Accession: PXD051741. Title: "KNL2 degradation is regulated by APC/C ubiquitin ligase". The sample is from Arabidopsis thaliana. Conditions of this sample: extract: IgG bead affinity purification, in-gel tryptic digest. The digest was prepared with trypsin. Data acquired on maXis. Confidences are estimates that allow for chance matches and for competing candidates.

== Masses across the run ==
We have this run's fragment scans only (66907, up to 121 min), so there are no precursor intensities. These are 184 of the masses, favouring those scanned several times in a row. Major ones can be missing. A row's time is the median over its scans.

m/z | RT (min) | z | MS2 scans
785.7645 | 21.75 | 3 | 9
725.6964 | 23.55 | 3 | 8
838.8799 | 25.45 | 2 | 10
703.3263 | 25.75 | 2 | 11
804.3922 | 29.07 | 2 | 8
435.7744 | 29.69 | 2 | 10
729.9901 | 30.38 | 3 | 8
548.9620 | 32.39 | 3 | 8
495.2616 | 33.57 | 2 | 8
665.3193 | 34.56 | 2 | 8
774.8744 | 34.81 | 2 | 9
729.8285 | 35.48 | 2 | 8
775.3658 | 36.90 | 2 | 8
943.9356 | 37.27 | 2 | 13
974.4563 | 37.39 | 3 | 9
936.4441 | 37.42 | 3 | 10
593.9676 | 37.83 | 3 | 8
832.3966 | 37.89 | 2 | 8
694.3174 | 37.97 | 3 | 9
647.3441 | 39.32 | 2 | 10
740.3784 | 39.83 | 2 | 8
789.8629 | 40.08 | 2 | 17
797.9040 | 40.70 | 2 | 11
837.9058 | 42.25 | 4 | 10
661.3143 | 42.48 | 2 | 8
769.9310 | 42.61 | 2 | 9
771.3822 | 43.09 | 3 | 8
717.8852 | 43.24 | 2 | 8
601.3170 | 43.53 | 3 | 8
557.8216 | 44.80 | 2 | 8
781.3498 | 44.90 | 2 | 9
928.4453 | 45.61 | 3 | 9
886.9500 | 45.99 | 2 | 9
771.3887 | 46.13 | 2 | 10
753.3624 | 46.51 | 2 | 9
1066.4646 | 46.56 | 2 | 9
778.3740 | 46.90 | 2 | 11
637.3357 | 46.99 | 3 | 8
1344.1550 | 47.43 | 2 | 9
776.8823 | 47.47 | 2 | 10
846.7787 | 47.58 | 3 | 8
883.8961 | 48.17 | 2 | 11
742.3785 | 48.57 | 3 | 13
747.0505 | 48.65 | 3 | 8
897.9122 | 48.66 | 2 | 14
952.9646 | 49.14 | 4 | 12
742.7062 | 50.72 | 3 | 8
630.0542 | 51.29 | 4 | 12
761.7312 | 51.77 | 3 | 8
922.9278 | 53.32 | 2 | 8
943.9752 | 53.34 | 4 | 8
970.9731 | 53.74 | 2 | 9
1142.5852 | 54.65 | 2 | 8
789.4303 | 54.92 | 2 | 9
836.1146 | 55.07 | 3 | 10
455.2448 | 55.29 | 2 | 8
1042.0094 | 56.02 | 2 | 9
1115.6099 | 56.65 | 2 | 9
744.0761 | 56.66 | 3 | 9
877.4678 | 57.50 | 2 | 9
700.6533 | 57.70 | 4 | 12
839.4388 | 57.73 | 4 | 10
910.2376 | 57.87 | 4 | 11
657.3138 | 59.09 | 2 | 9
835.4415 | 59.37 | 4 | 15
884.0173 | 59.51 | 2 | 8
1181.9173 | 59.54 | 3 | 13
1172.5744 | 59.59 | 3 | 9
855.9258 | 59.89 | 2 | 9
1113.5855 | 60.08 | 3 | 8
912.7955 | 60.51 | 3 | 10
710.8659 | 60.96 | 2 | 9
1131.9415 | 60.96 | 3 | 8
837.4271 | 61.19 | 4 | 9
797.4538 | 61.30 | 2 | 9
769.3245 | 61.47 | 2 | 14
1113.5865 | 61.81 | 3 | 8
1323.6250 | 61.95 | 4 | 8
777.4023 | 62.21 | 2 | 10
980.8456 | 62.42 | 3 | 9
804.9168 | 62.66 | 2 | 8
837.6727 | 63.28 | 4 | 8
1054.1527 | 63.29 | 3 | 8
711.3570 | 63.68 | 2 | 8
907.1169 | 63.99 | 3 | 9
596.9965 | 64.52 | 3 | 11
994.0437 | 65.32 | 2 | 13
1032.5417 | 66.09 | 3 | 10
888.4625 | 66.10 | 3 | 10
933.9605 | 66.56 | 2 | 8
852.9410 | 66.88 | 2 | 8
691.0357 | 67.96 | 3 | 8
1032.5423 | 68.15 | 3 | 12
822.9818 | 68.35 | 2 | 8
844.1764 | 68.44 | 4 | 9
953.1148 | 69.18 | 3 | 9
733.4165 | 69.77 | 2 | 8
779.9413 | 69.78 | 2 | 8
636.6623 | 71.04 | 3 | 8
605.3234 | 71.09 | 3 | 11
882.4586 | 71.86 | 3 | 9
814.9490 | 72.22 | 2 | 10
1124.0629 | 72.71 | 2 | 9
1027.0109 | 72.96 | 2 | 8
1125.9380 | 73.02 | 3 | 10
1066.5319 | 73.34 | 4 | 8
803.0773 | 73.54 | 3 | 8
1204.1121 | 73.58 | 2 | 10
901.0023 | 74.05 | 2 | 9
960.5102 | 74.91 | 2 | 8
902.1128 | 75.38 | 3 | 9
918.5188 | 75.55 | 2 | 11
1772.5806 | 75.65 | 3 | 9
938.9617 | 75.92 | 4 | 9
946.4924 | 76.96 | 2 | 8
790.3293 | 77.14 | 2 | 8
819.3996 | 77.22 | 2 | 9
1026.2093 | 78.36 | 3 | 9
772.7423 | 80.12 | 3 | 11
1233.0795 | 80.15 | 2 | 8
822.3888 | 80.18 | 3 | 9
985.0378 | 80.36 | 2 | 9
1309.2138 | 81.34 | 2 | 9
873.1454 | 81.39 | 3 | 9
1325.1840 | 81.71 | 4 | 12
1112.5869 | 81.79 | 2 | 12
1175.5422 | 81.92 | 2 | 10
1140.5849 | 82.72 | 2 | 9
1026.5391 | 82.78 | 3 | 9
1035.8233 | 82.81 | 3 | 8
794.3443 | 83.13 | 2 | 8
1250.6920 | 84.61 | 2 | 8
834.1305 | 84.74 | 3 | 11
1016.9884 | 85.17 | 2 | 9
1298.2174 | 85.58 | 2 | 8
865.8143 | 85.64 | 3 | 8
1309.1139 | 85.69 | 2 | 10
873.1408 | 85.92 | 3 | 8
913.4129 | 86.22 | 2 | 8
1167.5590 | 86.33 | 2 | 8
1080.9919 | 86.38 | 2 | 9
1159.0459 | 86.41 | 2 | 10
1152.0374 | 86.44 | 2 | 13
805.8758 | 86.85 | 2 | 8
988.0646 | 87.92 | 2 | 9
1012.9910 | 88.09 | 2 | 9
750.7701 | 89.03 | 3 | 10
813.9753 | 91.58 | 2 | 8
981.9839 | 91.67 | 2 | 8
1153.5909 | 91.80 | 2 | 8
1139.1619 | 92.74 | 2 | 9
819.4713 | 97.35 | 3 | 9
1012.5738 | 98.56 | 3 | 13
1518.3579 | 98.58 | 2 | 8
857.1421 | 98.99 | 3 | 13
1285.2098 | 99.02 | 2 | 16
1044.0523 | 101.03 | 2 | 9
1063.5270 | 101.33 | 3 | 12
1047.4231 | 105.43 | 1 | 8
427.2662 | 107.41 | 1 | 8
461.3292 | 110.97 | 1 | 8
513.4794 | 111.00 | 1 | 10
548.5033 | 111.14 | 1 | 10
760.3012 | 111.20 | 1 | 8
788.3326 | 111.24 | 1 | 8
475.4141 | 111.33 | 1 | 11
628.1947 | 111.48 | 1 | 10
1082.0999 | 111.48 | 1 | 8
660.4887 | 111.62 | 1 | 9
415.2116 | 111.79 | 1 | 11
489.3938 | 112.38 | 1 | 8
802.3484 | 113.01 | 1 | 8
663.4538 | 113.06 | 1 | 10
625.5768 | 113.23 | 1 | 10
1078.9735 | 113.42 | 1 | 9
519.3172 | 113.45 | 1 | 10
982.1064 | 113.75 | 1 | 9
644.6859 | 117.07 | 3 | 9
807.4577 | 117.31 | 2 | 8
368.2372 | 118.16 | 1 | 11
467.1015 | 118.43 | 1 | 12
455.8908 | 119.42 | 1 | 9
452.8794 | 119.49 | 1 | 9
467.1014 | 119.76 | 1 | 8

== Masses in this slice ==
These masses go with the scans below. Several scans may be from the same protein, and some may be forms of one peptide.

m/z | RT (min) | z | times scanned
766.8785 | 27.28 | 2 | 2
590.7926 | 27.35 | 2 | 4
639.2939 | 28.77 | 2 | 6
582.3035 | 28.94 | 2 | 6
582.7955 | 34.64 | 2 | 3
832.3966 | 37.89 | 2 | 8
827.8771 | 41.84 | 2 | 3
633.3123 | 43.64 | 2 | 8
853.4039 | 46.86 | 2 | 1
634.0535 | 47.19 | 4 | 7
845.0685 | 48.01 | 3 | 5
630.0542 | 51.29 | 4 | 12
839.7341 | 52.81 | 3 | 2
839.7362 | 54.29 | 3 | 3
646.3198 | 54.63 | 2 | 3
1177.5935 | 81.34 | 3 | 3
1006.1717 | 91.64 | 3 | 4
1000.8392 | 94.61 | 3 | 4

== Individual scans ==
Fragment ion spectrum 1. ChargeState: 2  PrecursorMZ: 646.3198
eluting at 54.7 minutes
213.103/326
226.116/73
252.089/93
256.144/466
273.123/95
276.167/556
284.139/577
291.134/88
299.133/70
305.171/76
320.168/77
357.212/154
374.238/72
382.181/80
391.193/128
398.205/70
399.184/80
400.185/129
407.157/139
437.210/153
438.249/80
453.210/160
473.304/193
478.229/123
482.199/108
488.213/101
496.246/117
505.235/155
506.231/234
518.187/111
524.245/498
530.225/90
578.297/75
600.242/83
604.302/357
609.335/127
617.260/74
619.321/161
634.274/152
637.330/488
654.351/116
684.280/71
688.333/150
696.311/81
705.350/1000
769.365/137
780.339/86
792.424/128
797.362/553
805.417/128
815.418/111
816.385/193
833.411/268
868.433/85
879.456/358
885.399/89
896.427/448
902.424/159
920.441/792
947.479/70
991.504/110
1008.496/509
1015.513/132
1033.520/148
Labelled peaks:
284.139 b2
1008.496 y9
256.144 a2
879.456 y8
473.304 y4
357.212 y3-NH3
407.157 int SFGD
792.424 y7
482.199 b4-H2O
374.238 y3
Proposed peptide: (+26.02)-AWESFGDVQVK
P(correct): 80%
Source protein: Succinate dehydrogenase [ubiquinone] flavoprotein subunit 1, mitochondrial (SDH1-1, O82663), if the peptide is right

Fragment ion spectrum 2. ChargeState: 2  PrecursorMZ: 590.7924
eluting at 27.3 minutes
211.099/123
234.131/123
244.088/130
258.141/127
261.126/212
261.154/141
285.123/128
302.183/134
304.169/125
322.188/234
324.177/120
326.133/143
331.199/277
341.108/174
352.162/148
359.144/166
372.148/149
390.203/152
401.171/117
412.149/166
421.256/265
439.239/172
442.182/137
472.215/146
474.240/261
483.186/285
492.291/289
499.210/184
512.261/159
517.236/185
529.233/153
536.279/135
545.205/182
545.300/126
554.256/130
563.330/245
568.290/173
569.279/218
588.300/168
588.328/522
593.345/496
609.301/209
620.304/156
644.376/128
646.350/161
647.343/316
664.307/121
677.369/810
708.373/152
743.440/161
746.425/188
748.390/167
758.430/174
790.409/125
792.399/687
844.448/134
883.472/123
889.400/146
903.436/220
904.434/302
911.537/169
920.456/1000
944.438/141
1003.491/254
Labelled peaks:
920.456 y8
677.369 y6
792.399 y7
492.291 y4
421.256 y3
1003.491 y9-CH4SO
563.330 y5
322.188 y2
903.436 y8-NH3
261.126 b2
372.148 int N(+0.98)NAA
554.256 b5-CH4SO
Proposed peptide: IM(+15.99)QN(+0.98)NAAVFR
P(correct): 98%
Source protein: Succinate dehydrogenase [ubiquinone] flavoprotein subunit 1, mitochondrial (SDH1-1, O82663)

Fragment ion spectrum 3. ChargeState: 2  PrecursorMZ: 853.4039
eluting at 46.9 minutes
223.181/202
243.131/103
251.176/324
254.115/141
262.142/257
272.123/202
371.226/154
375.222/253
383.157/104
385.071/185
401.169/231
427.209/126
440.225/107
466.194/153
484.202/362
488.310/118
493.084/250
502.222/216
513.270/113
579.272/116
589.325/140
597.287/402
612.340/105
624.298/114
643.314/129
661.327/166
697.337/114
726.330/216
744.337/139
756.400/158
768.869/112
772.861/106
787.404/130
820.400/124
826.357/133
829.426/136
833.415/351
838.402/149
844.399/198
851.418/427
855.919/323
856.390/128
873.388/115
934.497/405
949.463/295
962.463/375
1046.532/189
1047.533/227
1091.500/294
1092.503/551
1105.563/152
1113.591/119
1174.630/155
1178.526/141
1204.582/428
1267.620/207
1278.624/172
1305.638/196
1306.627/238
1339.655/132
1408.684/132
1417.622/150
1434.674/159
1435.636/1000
Labelled peaks:
1204.582 y10
597.287 b5-H2O
962.463 y8
484.202 b4-H2O
833.415 y7
1091.500 y9
262.142 y2
375.222 y3
401.169 b3
726.330 b6-H2O
502.222 b4
272.123 b2
844.399 precursor-H2O²⁺
1305.638 y11
1434.674 y12
254.115 b2-H2O
744.337 b6
488.310 y4
873.388 b7
772.861 y13-H2O²⁺
383.157 b3-H2O
Proposed peptide: (+42.01)-TQETLEEGC(+57.02)QLIDK
P(correct): 90%
Source protein: Succinate dehydrogenase [ubiquinone] flavoprotein subunit 1, mitochondrial (SDH1-1, O82663)

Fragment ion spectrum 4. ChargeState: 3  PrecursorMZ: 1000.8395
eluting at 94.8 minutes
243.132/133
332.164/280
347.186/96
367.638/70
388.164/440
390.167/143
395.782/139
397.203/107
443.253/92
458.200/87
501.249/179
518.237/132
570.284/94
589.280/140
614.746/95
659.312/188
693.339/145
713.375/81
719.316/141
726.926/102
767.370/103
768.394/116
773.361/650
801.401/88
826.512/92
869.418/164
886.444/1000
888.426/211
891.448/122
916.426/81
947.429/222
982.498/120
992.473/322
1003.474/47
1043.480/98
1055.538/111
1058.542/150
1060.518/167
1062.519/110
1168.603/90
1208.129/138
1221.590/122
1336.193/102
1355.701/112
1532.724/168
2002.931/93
Labelled peaks:
886.444 y8
773.361 y7
388.164 y3
332.164 b3
947.429 b8
659.312 y6
501.249 y4
1532.724 b13
1060.518 b9
869.418 y8-NH3
719.316 b6
243.132 int IE
518.237 b4
982.498 y9-NH3
1355.701 y12
1043.480 b9-NH3
Proposed peptide: SMIWNSDLIETLELENLLINASITMH
P(correct): 90%
Source protein: Succinate dehydrogenase [ubiquinone] flavoprotein subunit 1, mitochondrial (SDH1-1, O82663)

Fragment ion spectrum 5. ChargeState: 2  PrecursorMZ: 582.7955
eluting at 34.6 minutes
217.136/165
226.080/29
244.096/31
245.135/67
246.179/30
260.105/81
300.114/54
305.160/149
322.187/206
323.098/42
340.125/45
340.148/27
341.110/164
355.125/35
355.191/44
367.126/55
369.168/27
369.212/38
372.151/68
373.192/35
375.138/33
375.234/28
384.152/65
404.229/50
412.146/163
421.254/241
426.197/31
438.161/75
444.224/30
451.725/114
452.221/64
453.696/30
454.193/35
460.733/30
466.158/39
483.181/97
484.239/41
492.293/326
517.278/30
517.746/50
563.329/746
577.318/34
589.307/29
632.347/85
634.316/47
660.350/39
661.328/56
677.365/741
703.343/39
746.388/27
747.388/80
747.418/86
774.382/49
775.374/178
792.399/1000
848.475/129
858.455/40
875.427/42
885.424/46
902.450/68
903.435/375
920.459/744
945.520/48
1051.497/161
Compared with scan 2, the neutral mass is about 15.99 Da lighter. The peaks in common include that scan's y2, y3, y4, y5, y7 and y8.
Labelled peaks:
792.399 y7
563.329 y5
920.459 y8
903.435 y8-NH3
492.293 y4
421.254 y3
322.187 y2
775.374 y7-NH3
217.136 a2
1051.497 y9
305.160 y2-NH3
260.105 int MQ
372.151 int N(+0.98)NAA
452.221 y8-NH3²⁺
404.229 y3-NH3
660.350 y6-NH3
373.192 b3
460.733 y8²⁺
Proposed peptide: IMQN(+0.98)NAAVFR
P(correct): 95%
Source protein: Succinate dehydrogenase [ubiquinone] flavoprotein subunit 1, mitochondrial (SDH1-1, O82663)

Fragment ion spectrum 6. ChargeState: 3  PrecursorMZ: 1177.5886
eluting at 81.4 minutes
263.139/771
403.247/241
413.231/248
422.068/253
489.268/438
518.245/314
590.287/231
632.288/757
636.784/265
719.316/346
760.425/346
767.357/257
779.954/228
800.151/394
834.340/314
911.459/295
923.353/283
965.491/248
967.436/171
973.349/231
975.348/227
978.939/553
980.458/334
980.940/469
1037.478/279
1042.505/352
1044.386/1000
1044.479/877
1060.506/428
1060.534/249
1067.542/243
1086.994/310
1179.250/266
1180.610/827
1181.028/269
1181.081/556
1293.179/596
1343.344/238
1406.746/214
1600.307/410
Relative to scan 4, the neutral mass is about 530.25 Da heavier. Shared peaks include that scan's b4, b6 and b9.
Labelled peaks:
632.288 b5
1060.506 b9
1600.307 y28²⁺
1042.505 b9-H2O
719.316 b6
518.245 b4
834.340 b7
1406.746 y25²⁺
Proposed peptide: SMIWNSDLIETLELENLLINASITM(+15.99)HSAEAR
P(correct): 60%
Source protein: Succinate dehydrogenase [ubiquinone] flavoprotein subunit 1, mitochondrial (SDH1-1, O82663), if the peptide is right

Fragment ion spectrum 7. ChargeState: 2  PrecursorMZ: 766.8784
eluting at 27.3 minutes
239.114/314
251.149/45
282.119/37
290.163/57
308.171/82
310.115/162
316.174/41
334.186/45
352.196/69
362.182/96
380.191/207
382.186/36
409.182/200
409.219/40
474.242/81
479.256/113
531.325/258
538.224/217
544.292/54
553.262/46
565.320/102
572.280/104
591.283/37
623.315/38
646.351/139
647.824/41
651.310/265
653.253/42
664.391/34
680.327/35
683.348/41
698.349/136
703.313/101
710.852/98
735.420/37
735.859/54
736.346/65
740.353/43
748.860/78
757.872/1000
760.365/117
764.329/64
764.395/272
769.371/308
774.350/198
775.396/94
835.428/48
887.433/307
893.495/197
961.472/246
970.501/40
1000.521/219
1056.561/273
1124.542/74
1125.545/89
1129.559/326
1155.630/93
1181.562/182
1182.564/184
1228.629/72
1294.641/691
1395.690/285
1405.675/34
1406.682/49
Labelled peaks:
757.872 precursor-H2O²⁺
1294.641 y10
239.114 b2
1395.690 y11
531.325 y4
961.472 y7
1182.564 y9 M+1
1181.562 y9
646.351 y5
698.349 y11²⁺
572.280 b5
775.396 y6
1125.545 y8 M+1
1124.542 y8
352.196 b3
334.186 b3-H2O
740.353 b6-H2O
647.824 y10²⁺
409.219 b4
591.283 y9²⁺
Proposed peptide: HTLGYWEDEKVR
P(correct): 99%
Source protein: Succinate dehydrogenase [ubiquinone] flavoprotein subunit 1, mitochondrial (SDH1-1, O82663)

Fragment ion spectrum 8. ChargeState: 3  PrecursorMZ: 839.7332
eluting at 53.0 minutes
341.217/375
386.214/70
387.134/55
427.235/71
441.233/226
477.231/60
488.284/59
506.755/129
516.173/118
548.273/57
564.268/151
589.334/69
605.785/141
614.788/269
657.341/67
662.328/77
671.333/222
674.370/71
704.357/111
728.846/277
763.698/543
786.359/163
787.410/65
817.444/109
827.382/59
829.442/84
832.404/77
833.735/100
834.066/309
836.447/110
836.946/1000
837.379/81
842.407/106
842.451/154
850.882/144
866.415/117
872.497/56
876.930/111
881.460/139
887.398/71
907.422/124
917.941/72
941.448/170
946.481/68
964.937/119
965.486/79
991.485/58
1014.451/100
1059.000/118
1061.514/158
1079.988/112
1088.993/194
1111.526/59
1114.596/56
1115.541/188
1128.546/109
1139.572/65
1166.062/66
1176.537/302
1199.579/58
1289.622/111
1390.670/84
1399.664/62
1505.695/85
Labelled peaks:
763.698 y19³⁺
341.217 y3
834.066 precursor-NH3³⁺
1176.537 y10
728.846 b12²⁺
614.788 b10²⁺
441.233 b7²⁺
671.333 b11²⁺
1088.993 b18²⁺
786.359 b13²⁺
1061.514 y9
564.268 b9²⁺
850.882 b14²⁺
605.785 b10-H2O²⁺
881.460 b7
506.755 b8²⁺
907.422 b15²⁺
964.937 b16²⁺
1079.988 b18-H2O²⁺
704.357 y6
1289.622 y11
817.444 y7
833.735 precursor-H2O³⁺
1505.695 y13
1390.670 y12
662.328 b11-H2O²⁺
887.398 y15²⁺
589.334 y5
946.481 y8
477.231 int IDTF
488.284 y4
Proposed peptide: LDYRPVHMDTLDDEIDTFPPK
P(correct): 99%
Source protein: Succinate dehydrogenase [ubiquinone] flavoprotein subunit 1, mitochondrial (SDH1-1, O82663)

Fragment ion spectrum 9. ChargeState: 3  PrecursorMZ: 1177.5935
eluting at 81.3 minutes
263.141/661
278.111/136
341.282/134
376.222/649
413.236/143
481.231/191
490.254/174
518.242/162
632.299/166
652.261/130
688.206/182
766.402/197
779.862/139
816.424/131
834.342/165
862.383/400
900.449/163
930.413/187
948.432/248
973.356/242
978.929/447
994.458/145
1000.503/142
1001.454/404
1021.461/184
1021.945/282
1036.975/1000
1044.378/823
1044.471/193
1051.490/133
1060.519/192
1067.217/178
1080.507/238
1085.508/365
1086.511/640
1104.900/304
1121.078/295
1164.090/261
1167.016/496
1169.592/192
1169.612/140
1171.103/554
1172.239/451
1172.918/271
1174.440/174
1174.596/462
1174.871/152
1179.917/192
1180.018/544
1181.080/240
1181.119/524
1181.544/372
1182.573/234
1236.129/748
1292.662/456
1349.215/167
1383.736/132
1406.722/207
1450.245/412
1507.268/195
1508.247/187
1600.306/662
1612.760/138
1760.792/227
Labelled peaks:
1236.129 y22²⁺
1600.306 y28²⁺
1292.662 y23²⁺
1450.245 y26²⁺
1104.900 y29³⁺
1121.078 y20²⁺
1406.722 y25²⁺
1507.268 y27²⁺
1060.519 b9
930.413 b8-NH3
1349.215 y24²⁺
834.342 b7
518.242 b4
Proposed peptide: SMIWNSDLIETLELENLLINASITM(+15.99)HSAEAR
P(correct): 90%
Source protein: Succinate dehydrogenase [ubiquinone] flavoprotein subunit 1, mitochondrial (SDH1-1, O82663)

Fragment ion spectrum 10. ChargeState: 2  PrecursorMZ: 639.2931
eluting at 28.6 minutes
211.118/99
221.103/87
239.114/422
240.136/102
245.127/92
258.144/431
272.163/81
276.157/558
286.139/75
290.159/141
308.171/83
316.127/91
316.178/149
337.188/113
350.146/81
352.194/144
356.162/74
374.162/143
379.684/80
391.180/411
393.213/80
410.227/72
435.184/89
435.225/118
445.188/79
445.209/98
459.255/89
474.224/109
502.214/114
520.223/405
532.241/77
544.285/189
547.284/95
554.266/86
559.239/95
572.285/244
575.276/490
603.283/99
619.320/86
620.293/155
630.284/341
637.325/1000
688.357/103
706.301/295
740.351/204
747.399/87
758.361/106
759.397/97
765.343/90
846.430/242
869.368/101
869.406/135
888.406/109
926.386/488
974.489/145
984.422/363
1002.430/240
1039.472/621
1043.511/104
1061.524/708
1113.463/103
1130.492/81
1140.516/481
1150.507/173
Compared with scan 7, this peptide measures about 255.17 Da lighter. The peaks in common include that scan's b2, b3 and b5. Moved by the same mass: scan 7's y4 to 276.157 (y2 here), y5 to 391.180 (y3 here), y6 to 520.223 (y4 here), y7 to 706.301 (y5 here), y8 to 869.368 (y6 here).
Labelled peaks:
1039.472 y8
276.157 y2
926.386 y7
1140.516 y9
258.144 y2-H2O
239.114 b2
391.180 y3
520.223 y4
984.422 b8-H2O
630.284 precursor-H2O²⁺
706.301 y5
572.285 b5
1002.430 b8
740.351 b6-H2O
544.285 a5
352.194 b3
435.225 int TLGY
502.214 y4-H2O
758.361 b6
1113.463 b9-H2O
869.368 y6
211.118 a2
316.127 int WE
435.184 y6²⁺
221.103 b2-H2O
554.266 b5-H2O
379.684 b6²⁺
Proposed peptide: HTLGYWEDEK
P(correct): 99%
Source protein: Succinate dehydrogenase [ubiquinone] flavoprotein subunit 1, mitochondrial (SDH1-1, O82663)

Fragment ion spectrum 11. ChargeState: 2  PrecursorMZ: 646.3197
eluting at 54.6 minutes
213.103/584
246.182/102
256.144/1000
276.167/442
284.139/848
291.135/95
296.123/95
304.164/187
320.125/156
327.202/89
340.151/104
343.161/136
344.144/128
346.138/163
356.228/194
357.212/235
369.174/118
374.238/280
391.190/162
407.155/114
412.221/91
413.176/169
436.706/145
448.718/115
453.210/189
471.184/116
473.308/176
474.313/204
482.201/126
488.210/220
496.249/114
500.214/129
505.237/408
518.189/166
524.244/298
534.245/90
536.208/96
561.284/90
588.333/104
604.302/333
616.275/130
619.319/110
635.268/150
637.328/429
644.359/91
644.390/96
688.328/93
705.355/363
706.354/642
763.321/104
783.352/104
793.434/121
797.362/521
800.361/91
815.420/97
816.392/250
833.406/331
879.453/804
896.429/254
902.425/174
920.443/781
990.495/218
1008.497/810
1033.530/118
Labelled peaks:
256.144 a2
284.139 b2
1008.497 y9
879.453 y8
374.238 y3
357.212 y3-NH3
990.495 y9-H2O
356.228 y3-H2O
473.308 y4
413.176 b3
320.125 int FGD
343.161 int DVQ
500.214 b4
482.201 b4-H2O
407.155 int SFGD
496.249 y9-NH3²⁺
588.333 y5
246.182 y2
327.202 int VQV
Proposed peptide: (+26.02)-AWESFGDVQVK
P(correct): 85%
Source protein: Succinate dehydrogenase [ubiquinone] flavoprotein subunit 1, mitochondrial (SDH1-1, O82663)

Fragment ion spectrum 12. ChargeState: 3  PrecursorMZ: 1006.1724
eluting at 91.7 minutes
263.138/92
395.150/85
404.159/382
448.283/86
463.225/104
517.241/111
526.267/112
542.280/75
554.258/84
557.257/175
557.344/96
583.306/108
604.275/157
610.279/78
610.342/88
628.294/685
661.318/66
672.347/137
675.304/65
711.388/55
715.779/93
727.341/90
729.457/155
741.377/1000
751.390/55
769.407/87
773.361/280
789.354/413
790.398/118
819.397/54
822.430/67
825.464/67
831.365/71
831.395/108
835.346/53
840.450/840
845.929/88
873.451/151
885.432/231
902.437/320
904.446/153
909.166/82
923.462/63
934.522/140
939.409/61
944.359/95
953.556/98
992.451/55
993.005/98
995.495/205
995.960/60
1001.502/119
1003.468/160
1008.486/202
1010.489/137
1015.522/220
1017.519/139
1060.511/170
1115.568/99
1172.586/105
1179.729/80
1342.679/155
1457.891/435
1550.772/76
Relative to scan 4, this peptide measures about 16.00 Da heavier. Shared peaks include scan 4's b9. Shifted by that mass: that scan's y3 to 404.159, y4 to 517.241, y7 to 789.354, y8 to 902.437.
Labelled peaks:
789.354 y7
404.159 y3
902.437 y8
1015.522 y9
1060.511 b9
604.275 y5
517.241 y4
Proposed peptide: SMIWNSDLIETLELENLLINASITM(+15.99)H
P(correct): 90%
Source protein: Succinate dehydrogenase [ubiquinone] flavoprotein subunit 1, mitochondrial (SDH1-1, O82663)

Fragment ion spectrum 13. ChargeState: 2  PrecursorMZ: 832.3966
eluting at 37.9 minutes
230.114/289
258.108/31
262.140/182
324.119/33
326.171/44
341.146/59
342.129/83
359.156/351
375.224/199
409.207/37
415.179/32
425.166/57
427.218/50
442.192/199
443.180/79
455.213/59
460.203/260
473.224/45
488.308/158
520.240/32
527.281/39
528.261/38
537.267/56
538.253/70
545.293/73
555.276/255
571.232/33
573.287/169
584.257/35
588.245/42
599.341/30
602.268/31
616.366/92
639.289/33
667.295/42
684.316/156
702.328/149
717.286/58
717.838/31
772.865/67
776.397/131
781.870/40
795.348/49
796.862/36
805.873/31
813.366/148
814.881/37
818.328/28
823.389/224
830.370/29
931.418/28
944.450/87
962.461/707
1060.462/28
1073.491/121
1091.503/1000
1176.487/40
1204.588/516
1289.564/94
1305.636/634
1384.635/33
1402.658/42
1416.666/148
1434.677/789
Compared with scan 3, this peptide measures about 42.01 Da lighter. The peaks in common include that scan's y2, y3, y4, y8, y9, y10, y11 and y12. Shifted by that mass: that scan's b2 to 230.114, b3 to 359.156, b4 to 460.203, b6 to 702.328.
Labelled peaks:
1091.503 y9
1434.677 y12
962.461 y8
1305.636 y11
1204.588 y10
359.156 b3
230.114 b2
460.203 b4
555.276 b5-H2O
823.389 precursor-H2O²⁺
375.224 y3
442.192 b4-H2O
262.140 y2
573.287 b5
488.308 y4
684.316 b6-H2O
702.328 b6
1416.666 y12-H2O
813.366 b7-H2O
776.397 y6
1073.491 y9-H2O
1289.564 b11
616.366 y5
944.450 y8-H2O
342.129 b3-NH3
443.180 b4-NH3
545.293 a5
772.865 y13-H2O²⁺
341.146 b3-H2O
473.224 y8-NH3²⁺
1402.658 b12
781.870 y13²⁺
1176.487 b10
1384.635 b12-H2O
258.108 int QE
717.838 y12²⁺
599.341 y5-NH3
Proposed peptide: TQETLEEGC(+57.02)QLIDK
P(correct): 99%
Source protein: Succinate dehydrogenase [ubiquinone] flavoprotein subunit 1, mitochondrial (SDH1-1, O82663)

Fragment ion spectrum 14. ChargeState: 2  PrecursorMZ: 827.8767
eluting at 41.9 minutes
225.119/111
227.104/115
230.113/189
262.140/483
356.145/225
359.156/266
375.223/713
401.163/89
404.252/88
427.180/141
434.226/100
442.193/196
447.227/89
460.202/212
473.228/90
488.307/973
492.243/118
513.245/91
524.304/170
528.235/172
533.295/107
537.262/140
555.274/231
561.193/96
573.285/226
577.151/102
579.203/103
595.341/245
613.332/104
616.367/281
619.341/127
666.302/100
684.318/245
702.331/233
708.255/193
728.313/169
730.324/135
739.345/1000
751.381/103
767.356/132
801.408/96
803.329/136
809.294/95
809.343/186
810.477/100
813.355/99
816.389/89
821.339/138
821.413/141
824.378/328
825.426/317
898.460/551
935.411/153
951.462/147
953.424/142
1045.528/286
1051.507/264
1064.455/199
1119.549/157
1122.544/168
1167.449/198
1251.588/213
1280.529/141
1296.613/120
Against scan 13, this peptide measures about 9.04 Da lighter. Recurring here: that scan's b3, b4, b5, b6, y2, y3, y4 and y5. Moved by the same mass: that scan's b10 to 1167.449, b11 to 1280.529, y6 to 767.356, y8 to 953.424, y11 to 1296.613.
Labelled peaks:
488.307 y4
375.223 y3
262.140 y2
824.378 y7
616.367 y5
359.156 b3
684.318 b6-H2O
702.331 b6
555.274 b5-H2O
573.285 b5
460.202 b4
1064.455 y9-H2O
1167.449 b10
442.193 b4-H2O
230.113 b2
935.411 y8-H2O
953.424 y8
1280.529 b11
767.356 y6
1296.613 y11
813.355 b7-H2O
Proposed peptide: TQETLEEGC(+47.98)QLIDK
P(correct): 90%
Source protein: Succinate dehydrogenase [ubiquinone] flavoprotein subunit 1, mitochondrial (SDH1-1, O82663)

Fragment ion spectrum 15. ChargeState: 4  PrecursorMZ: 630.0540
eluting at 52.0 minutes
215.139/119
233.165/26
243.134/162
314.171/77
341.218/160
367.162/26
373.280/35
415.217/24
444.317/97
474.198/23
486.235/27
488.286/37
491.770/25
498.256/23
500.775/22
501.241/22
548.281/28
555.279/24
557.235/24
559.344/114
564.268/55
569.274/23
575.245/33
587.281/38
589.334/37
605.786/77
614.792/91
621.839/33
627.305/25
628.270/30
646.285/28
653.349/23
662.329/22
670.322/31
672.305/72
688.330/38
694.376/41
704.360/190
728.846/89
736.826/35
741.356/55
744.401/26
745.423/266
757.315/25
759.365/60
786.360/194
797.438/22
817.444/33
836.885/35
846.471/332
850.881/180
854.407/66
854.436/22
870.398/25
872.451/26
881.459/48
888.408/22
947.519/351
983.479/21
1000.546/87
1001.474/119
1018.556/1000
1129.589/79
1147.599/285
Same neutral mass as scan 8, in a different charge state. Recurring here: that scan's b12²⁺, b13²⁺, b14²⁺, y3, y4, y5, y6 and y7.
Labelled peaks:
786.360 b13²⁺
704.360 y6
850.881 b14²⁺
341.218 y3
614.792 b10²⁺
728.846 b12²⁺
605.786 b10-H2O²⁺
564.268 b9²⁺
881.459 b7
589.334 y5
488.286 y4
817.444 y7
548.281 b4
486.235 b12³⁺
744.401 b6
662.329 b11-H2O²⁺
Proposed peptide: LDYRPVHMDTLDDEIDTFPPK
P(correct): 99%
Source protein: Succinate dehydrogenase [ubiquinone] flavoprotein subunit 1, mitochondrial (SDH1-1, O82663)
Probably mixed in: IEATTWDALIK (2+), giving b2 243.134, b3 314.171, y3 373.280, b4 415.217, y4 444.317, y5 559.344, y6 745.423, y7 846.471, b8 888.408, y8 947.519, y9 1018.556, y10 1147.599

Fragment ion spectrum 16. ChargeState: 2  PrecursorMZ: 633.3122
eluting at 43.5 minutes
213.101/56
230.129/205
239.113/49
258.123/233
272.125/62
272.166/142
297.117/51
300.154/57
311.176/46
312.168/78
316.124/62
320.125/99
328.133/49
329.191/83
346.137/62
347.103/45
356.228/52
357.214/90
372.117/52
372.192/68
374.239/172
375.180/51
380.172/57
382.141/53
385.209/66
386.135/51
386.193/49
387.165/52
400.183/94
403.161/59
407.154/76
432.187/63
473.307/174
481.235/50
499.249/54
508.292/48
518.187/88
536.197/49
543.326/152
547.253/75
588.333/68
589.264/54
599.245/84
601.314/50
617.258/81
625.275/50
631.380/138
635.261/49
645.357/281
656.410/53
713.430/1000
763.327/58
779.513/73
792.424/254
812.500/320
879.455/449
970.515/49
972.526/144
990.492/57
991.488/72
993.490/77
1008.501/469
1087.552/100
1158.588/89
Relative to scan 11, this peptide measures about 26.02 Da lighter. Recurring here: scan 11's y3, y4, y5, y8 and y9. Shifted by that mass: that scan's b2 to 258.123, b3 to 387.165.
Labelled peaks:
1008.501 y9
879.455 y8
645.357 y6
792.424 y7
258.123 b2
230.129 a2
473.307 y4
374.239 y3
320.125 int FGD
400.183 int GDVQ
357.214 y3-NH3
407.154 int SFGD
991.488 y9-H2O M+1
588.333 y5
272.125 int GDV
403.161 int WES
990.492 y9-H2O
356.228 y3-H2O
387.165 b3
Proposed peptide: AWESFGDVQVK
P(correct): 99%
Source protein: Succinate dehydrogenase [ubiquinone] flavoprotein subunit 1, mitochondrial (SDH1-1, O82663)

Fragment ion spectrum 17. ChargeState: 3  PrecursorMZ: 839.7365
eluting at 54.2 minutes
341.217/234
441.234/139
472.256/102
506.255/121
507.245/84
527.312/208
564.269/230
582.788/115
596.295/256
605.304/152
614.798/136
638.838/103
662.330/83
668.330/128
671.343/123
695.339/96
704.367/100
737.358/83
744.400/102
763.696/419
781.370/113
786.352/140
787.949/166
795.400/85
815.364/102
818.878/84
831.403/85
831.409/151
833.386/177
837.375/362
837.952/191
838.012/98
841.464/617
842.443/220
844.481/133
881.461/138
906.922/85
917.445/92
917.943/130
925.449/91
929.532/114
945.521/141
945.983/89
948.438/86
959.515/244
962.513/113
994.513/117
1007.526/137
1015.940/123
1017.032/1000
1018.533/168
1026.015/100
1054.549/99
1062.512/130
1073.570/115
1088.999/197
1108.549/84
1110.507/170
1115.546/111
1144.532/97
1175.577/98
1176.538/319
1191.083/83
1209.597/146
The same neutral mass as scan 15, in a different charge state, but 2 min later. The peaks in common include that scan's b6, b7, b9²⁺, b10²⁺, b13²⁺, y3 and y6.
Labelled peaks:
763.696 y19³⁺
1176.538 y10
341.217 y3
564.269 b9²⁺
1088.999 b18²⁺
1110.507 b9-NH3
786.352 b13²⁺
441.234 b7²⁺
881.461 b7
614.798 b10²⁺
671.343 b11²⁺
744.400 b6
704.367 y6
818.878 y14²⁺
662.330 b11-H2O²⁺
Proposed peptide: LDYRPVHMDTLDDEIDTFPPK
P(correct): 90%
Source protein: Succinate dehydrogenase [ubiquinone] flavoprotein subunit 1, mitochondrial (SDH1-1, O82663)

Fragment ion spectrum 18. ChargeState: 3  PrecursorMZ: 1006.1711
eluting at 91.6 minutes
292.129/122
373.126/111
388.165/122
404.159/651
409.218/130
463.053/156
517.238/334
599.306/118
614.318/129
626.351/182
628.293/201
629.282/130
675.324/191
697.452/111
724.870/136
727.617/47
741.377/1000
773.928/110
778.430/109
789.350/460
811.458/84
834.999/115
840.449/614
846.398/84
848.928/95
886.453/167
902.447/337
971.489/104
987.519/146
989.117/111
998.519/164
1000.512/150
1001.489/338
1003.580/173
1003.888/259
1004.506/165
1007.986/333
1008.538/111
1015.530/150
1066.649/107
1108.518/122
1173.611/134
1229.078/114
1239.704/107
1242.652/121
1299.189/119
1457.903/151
The same precursor as scan 12 and at about the same time. Shared peaks include that scan's y3, y4, y7, y8 and y9.
Labelled peaks:
404.159 y3
789.350 y7
902.447 y8
517.238 y4
675.324 y6
1000.512 precursor-NH3³⁺
1015.530 y9
388.165 int WNS
1242.652 y11
Proposed peptide: SMIWNSDLIETLELENLLINASITM(+15.99)H
P(correct): 90%
Source protein: Succinate dehydrogenase [ubiquinone] flavoprotein subunit 1, mitochondrial (SDH1-1, O82663)

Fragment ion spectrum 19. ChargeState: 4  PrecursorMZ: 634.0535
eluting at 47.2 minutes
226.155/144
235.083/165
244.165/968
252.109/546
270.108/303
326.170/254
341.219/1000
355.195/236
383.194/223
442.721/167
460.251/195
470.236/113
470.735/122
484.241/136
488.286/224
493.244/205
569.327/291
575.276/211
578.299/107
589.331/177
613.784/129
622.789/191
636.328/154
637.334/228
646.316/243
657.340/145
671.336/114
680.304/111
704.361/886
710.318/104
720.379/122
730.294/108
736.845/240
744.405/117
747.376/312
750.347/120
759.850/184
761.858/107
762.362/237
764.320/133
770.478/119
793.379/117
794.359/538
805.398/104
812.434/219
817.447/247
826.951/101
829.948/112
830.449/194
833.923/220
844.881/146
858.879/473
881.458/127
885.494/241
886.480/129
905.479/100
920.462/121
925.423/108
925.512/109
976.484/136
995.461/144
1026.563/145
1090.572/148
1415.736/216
Relative to scan 17, the neutral mass is about 16.00 Da heavier. The peaks in common include scan 17's b6, b7, y3 and y6. Moved by the same mass, divided by the ion's charge: scan 17's b10²⁺ to 622.789, b13²⁺ to 794.359.
Labelled peaks:
341.219 y3
244.165 y2
704.361 y6
794.359 b13²⁺
858.879 b14²⁺
817.447 y7
736.845 b12²⁺
488.286 y4
622.789 b10²⁺
589.331 y5
226.155 y2-H2O
613.784 b10-H2O²⁺
881.458 b7
744.405 b6
Proposed peptide: LDYRPVHM(+15.99)DTLDDEIDTFPPK
P(correct): 99%
Source protein: Succinate dehydrogenase [ubiquinone] flavoprotein subunit 1, mitochondrial (SDH1-1, O82663)

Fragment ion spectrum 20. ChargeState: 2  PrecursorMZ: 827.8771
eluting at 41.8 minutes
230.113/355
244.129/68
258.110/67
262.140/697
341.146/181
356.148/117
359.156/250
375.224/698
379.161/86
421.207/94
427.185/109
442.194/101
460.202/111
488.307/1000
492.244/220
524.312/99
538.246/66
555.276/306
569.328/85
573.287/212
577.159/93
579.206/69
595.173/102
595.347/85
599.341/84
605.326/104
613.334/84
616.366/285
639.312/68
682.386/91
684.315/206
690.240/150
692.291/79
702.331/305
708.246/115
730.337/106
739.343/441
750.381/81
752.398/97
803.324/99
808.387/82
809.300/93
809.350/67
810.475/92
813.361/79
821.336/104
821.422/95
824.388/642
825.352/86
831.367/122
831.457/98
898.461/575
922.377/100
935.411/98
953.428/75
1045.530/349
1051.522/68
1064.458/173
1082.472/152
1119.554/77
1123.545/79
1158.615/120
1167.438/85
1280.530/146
Same precursor as scan 14 and at about the same time. The peaks in common include scan 14's b10, b11, y2, y3, y4, y5, y7 and y8.
Labelled peaks:
488.307 y4
375.224 y3
262.140 y2
824.388 y7
230.113 b2
555.276 b5-H2O
702.331 b6
616.366 y5
359.156 b3
573.287 b5
684.315 b6-H2O
341.146 b3-H2O
1064.458 y9-H2O
1082.472 y9
1280.530 b11
831.367 b7
460.202 b4
442.194 b4-H2O
935.411 y8-H2O
1167.438 b10
599.341 y5-NH3
813.361 b7-H2O
953.428 y8
244.129 y2-H2O
258.110 int QE
Proposed peptide: TQETLEEGC(+47.98)QLIDK
P(correct): 90%
Source protein: Succinate dehydrogenase [ubiquinone] flavoprotein subunit 1, mitochondrial (SDH1-1, O82663)

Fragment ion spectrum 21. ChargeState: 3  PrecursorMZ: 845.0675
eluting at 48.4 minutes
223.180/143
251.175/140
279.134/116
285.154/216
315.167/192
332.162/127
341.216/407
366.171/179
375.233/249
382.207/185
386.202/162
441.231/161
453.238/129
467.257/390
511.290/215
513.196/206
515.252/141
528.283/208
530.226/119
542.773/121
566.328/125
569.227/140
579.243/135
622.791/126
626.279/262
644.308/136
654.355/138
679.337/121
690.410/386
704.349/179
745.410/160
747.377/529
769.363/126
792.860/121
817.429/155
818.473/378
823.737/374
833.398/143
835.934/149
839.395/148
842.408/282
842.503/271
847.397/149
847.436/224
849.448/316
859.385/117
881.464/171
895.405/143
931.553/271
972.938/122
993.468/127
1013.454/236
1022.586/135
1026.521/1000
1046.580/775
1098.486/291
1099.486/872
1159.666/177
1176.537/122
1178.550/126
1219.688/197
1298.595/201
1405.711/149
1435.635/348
Same neutral mass as scan 19, at another charge. The peaks in common include that scan's b7, b10²⁺, y3, y6 and y7.
Labelled peaks:
341.216 y3
823.737 precursor-CH4SO³⁺
704.349 y6
881.464 b7
441.231 b7²⁺
817.429 y7
839.395 precursor-NH3³⁺
895.405 y15²⁺
993.468 y17²⁺
622.791 b10²⁺
972.938 b16²⁺
1176.537 y10
679.337 b11²⁺
Proposed peptide: LDYRPVHM(+15.99)DTLDDEIDTFPPK
P(correct): 90%
Source protein: Succinate dehydrogenase [ubiquinone] flavoprotein subunit 1, mitochondrial (SDH1-1, O82663)

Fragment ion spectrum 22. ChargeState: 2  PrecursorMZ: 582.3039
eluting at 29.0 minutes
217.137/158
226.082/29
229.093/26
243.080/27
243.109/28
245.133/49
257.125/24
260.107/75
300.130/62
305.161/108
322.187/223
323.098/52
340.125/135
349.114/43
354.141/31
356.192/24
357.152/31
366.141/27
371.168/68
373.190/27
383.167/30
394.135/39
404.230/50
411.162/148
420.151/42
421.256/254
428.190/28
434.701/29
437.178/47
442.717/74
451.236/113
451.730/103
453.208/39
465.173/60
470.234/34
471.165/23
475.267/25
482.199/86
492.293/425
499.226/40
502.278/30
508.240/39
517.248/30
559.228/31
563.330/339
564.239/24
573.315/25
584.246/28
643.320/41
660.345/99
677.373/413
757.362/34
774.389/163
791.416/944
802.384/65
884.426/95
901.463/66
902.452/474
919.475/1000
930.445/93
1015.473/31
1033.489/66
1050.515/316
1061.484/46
Against scan 5, this peptide measures about 0.98 Da lighter. Recurring here: scan 5's b3, y2, y3, y4 and y5. Moved by the same mass: scan 5's y7 to 791.416, y8 to 919.475, y9 to 1050.515.
Labelled peaks:
919.475 y8
791.416 y7
902.452 y8-NH3
492.293 y4
677.373 y6
563.330 y5
1050.515 y9
421.256 y3
322.187 y2
774.389 y7-NH3
217.137 a2
305.161 y2-NH3
451.730 y8-NH3²⁺
660.345 y6-NH3
260.107 int MQ
371.168 int NNAA
1033.489 y9-NH3
300.130 int NNA
404.230 y3-NH3
245.133 b2
357.152 int QNN
517.248 y9-NH3²⁺
243.109 int QN
428.190 int QNNA
584.246 b5-NH3
373.190 b3
229.093 int NN
475.267 y4-NH3
257.125 int NAA
356.192 int NAAV
Proposed peptide: IMQNNAAVFR
P(correct): 99%
Source protein: Succinate dehydrogenase [ubiquinone] flavoprotein subunit 1, mitochondrial (SDH1-1, O82663)

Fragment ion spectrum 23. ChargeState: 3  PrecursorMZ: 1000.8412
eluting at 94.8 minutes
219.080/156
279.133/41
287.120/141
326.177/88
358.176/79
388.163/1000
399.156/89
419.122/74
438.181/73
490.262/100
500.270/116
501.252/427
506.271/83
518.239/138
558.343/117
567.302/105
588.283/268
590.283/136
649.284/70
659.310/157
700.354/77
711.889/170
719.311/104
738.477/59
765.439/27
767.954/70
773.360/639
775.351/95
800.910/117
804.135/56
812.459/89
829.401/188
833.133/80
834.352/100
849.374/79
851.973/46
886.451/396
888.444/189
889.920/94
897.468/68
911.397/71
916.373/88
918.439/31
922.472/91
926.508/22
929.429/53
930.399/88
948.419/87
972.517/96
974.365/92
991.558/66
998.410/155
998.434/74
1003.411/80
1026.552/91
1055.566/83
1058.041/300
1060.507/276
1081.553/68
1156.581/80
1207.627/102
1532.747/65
Same precursor as scan 4 and at about the same time. The peaks in common include that scan's b6, b9, b13, y3, y4, y6, y7 and y8.
Labelled peaks:
388.163 y3
773.360 y7
501.252 y4
886.451 y8
1060.507 b9
588.283 y5
659.310 y6
219.080 b2
287.120 y2
518.239 b4
500.270 y9²⁺
719.311 b6
834.352 b7
930.399 b8-NH3
897.468 y16-H2O²⁺
1532.747 b13
929.429 b8-H2O
Proposed peptide: SMIWNSDLIETLELENLLINASITMH
P(correct): 99%
Source protein: Succinate dehydrogenase [ubiquinone] flavoprotein subunit 1, mitochondrial (SDH1-1, O82663)

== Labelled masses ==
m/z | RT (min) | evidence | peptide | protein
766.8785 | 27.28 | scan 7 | HTLGYWEDEKVR | SDH1-1
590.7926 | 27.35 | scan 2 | IM(+15.99)QN(+0.98)NAAVFR | SDH1-1
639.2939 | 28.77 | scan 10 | HTLGYWEDEK | SDH1-1
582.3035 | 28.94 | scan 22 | IMQNNAAVFR | SDH1-1
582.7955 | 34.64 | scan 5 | IMQN(+0.98)NAAVFR | SDH1-1
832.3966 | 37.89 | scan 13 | TQETLEEGC(+57.02)QLIDK | SDH1-1
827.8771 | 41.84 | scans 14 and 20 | TQETLEEGC(+47.98)QLIDK | SDH1-1
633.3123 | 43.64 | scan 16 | AWESFGDVQVK | SDH1-1
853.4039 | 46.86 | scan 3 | (+42.01)-TQETLEEGC(+57.02)QLIDK | SDH1-1
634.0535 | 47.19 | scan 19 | LDYRPVHM(+15.99)DTLDDEIDTFPPK | SDH1-1
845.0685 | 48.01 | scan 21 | LDYRPVHM(+15.99)DTLDDEIDTFPPK | SDH1-1
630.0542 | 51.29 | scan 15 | LDYRPVHMDTLDDEIDTFPPK | SDH1-1
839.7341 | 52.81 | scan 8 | LDYRPVHMDTLDDEIDTFPPK | SDH1-1
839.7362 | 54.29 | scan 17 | LDYRPVHMDTLDDEIDTFPPK | SDH1-1
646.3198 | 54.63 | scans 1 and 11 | (+26.02)-AWESFGDVQVK | SDH1-1
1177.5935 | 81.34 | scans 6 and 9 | SMIWNSDLIETLELENLLINASITM(+15.99)HSAEAR | SDH1-1
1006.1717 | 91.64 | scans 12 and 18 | SMIWNSDLIETLELENLLINASITM(+15.99)H | SDH1-1
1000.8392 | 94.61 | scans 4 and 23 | SMIWNSDLIETLELENLLINASITMH | SDH1-1

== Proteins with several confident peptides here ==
- Scans 2, 3, 4, 5, 7, 8, 9, 10, 11, 12, 13, 14, 15, 16, 17, 18, 19, 20, 21, 22 and 23: 8 peptides of Succinate dehydrogenase [ubiquinone] flavoprotein subunit 1, mitochondrial (SDH1-1, O82663). These scans cover residues 508-542, 545-575 and 598-630 of its 634 residues. Scans 1 and 6 may belong here too.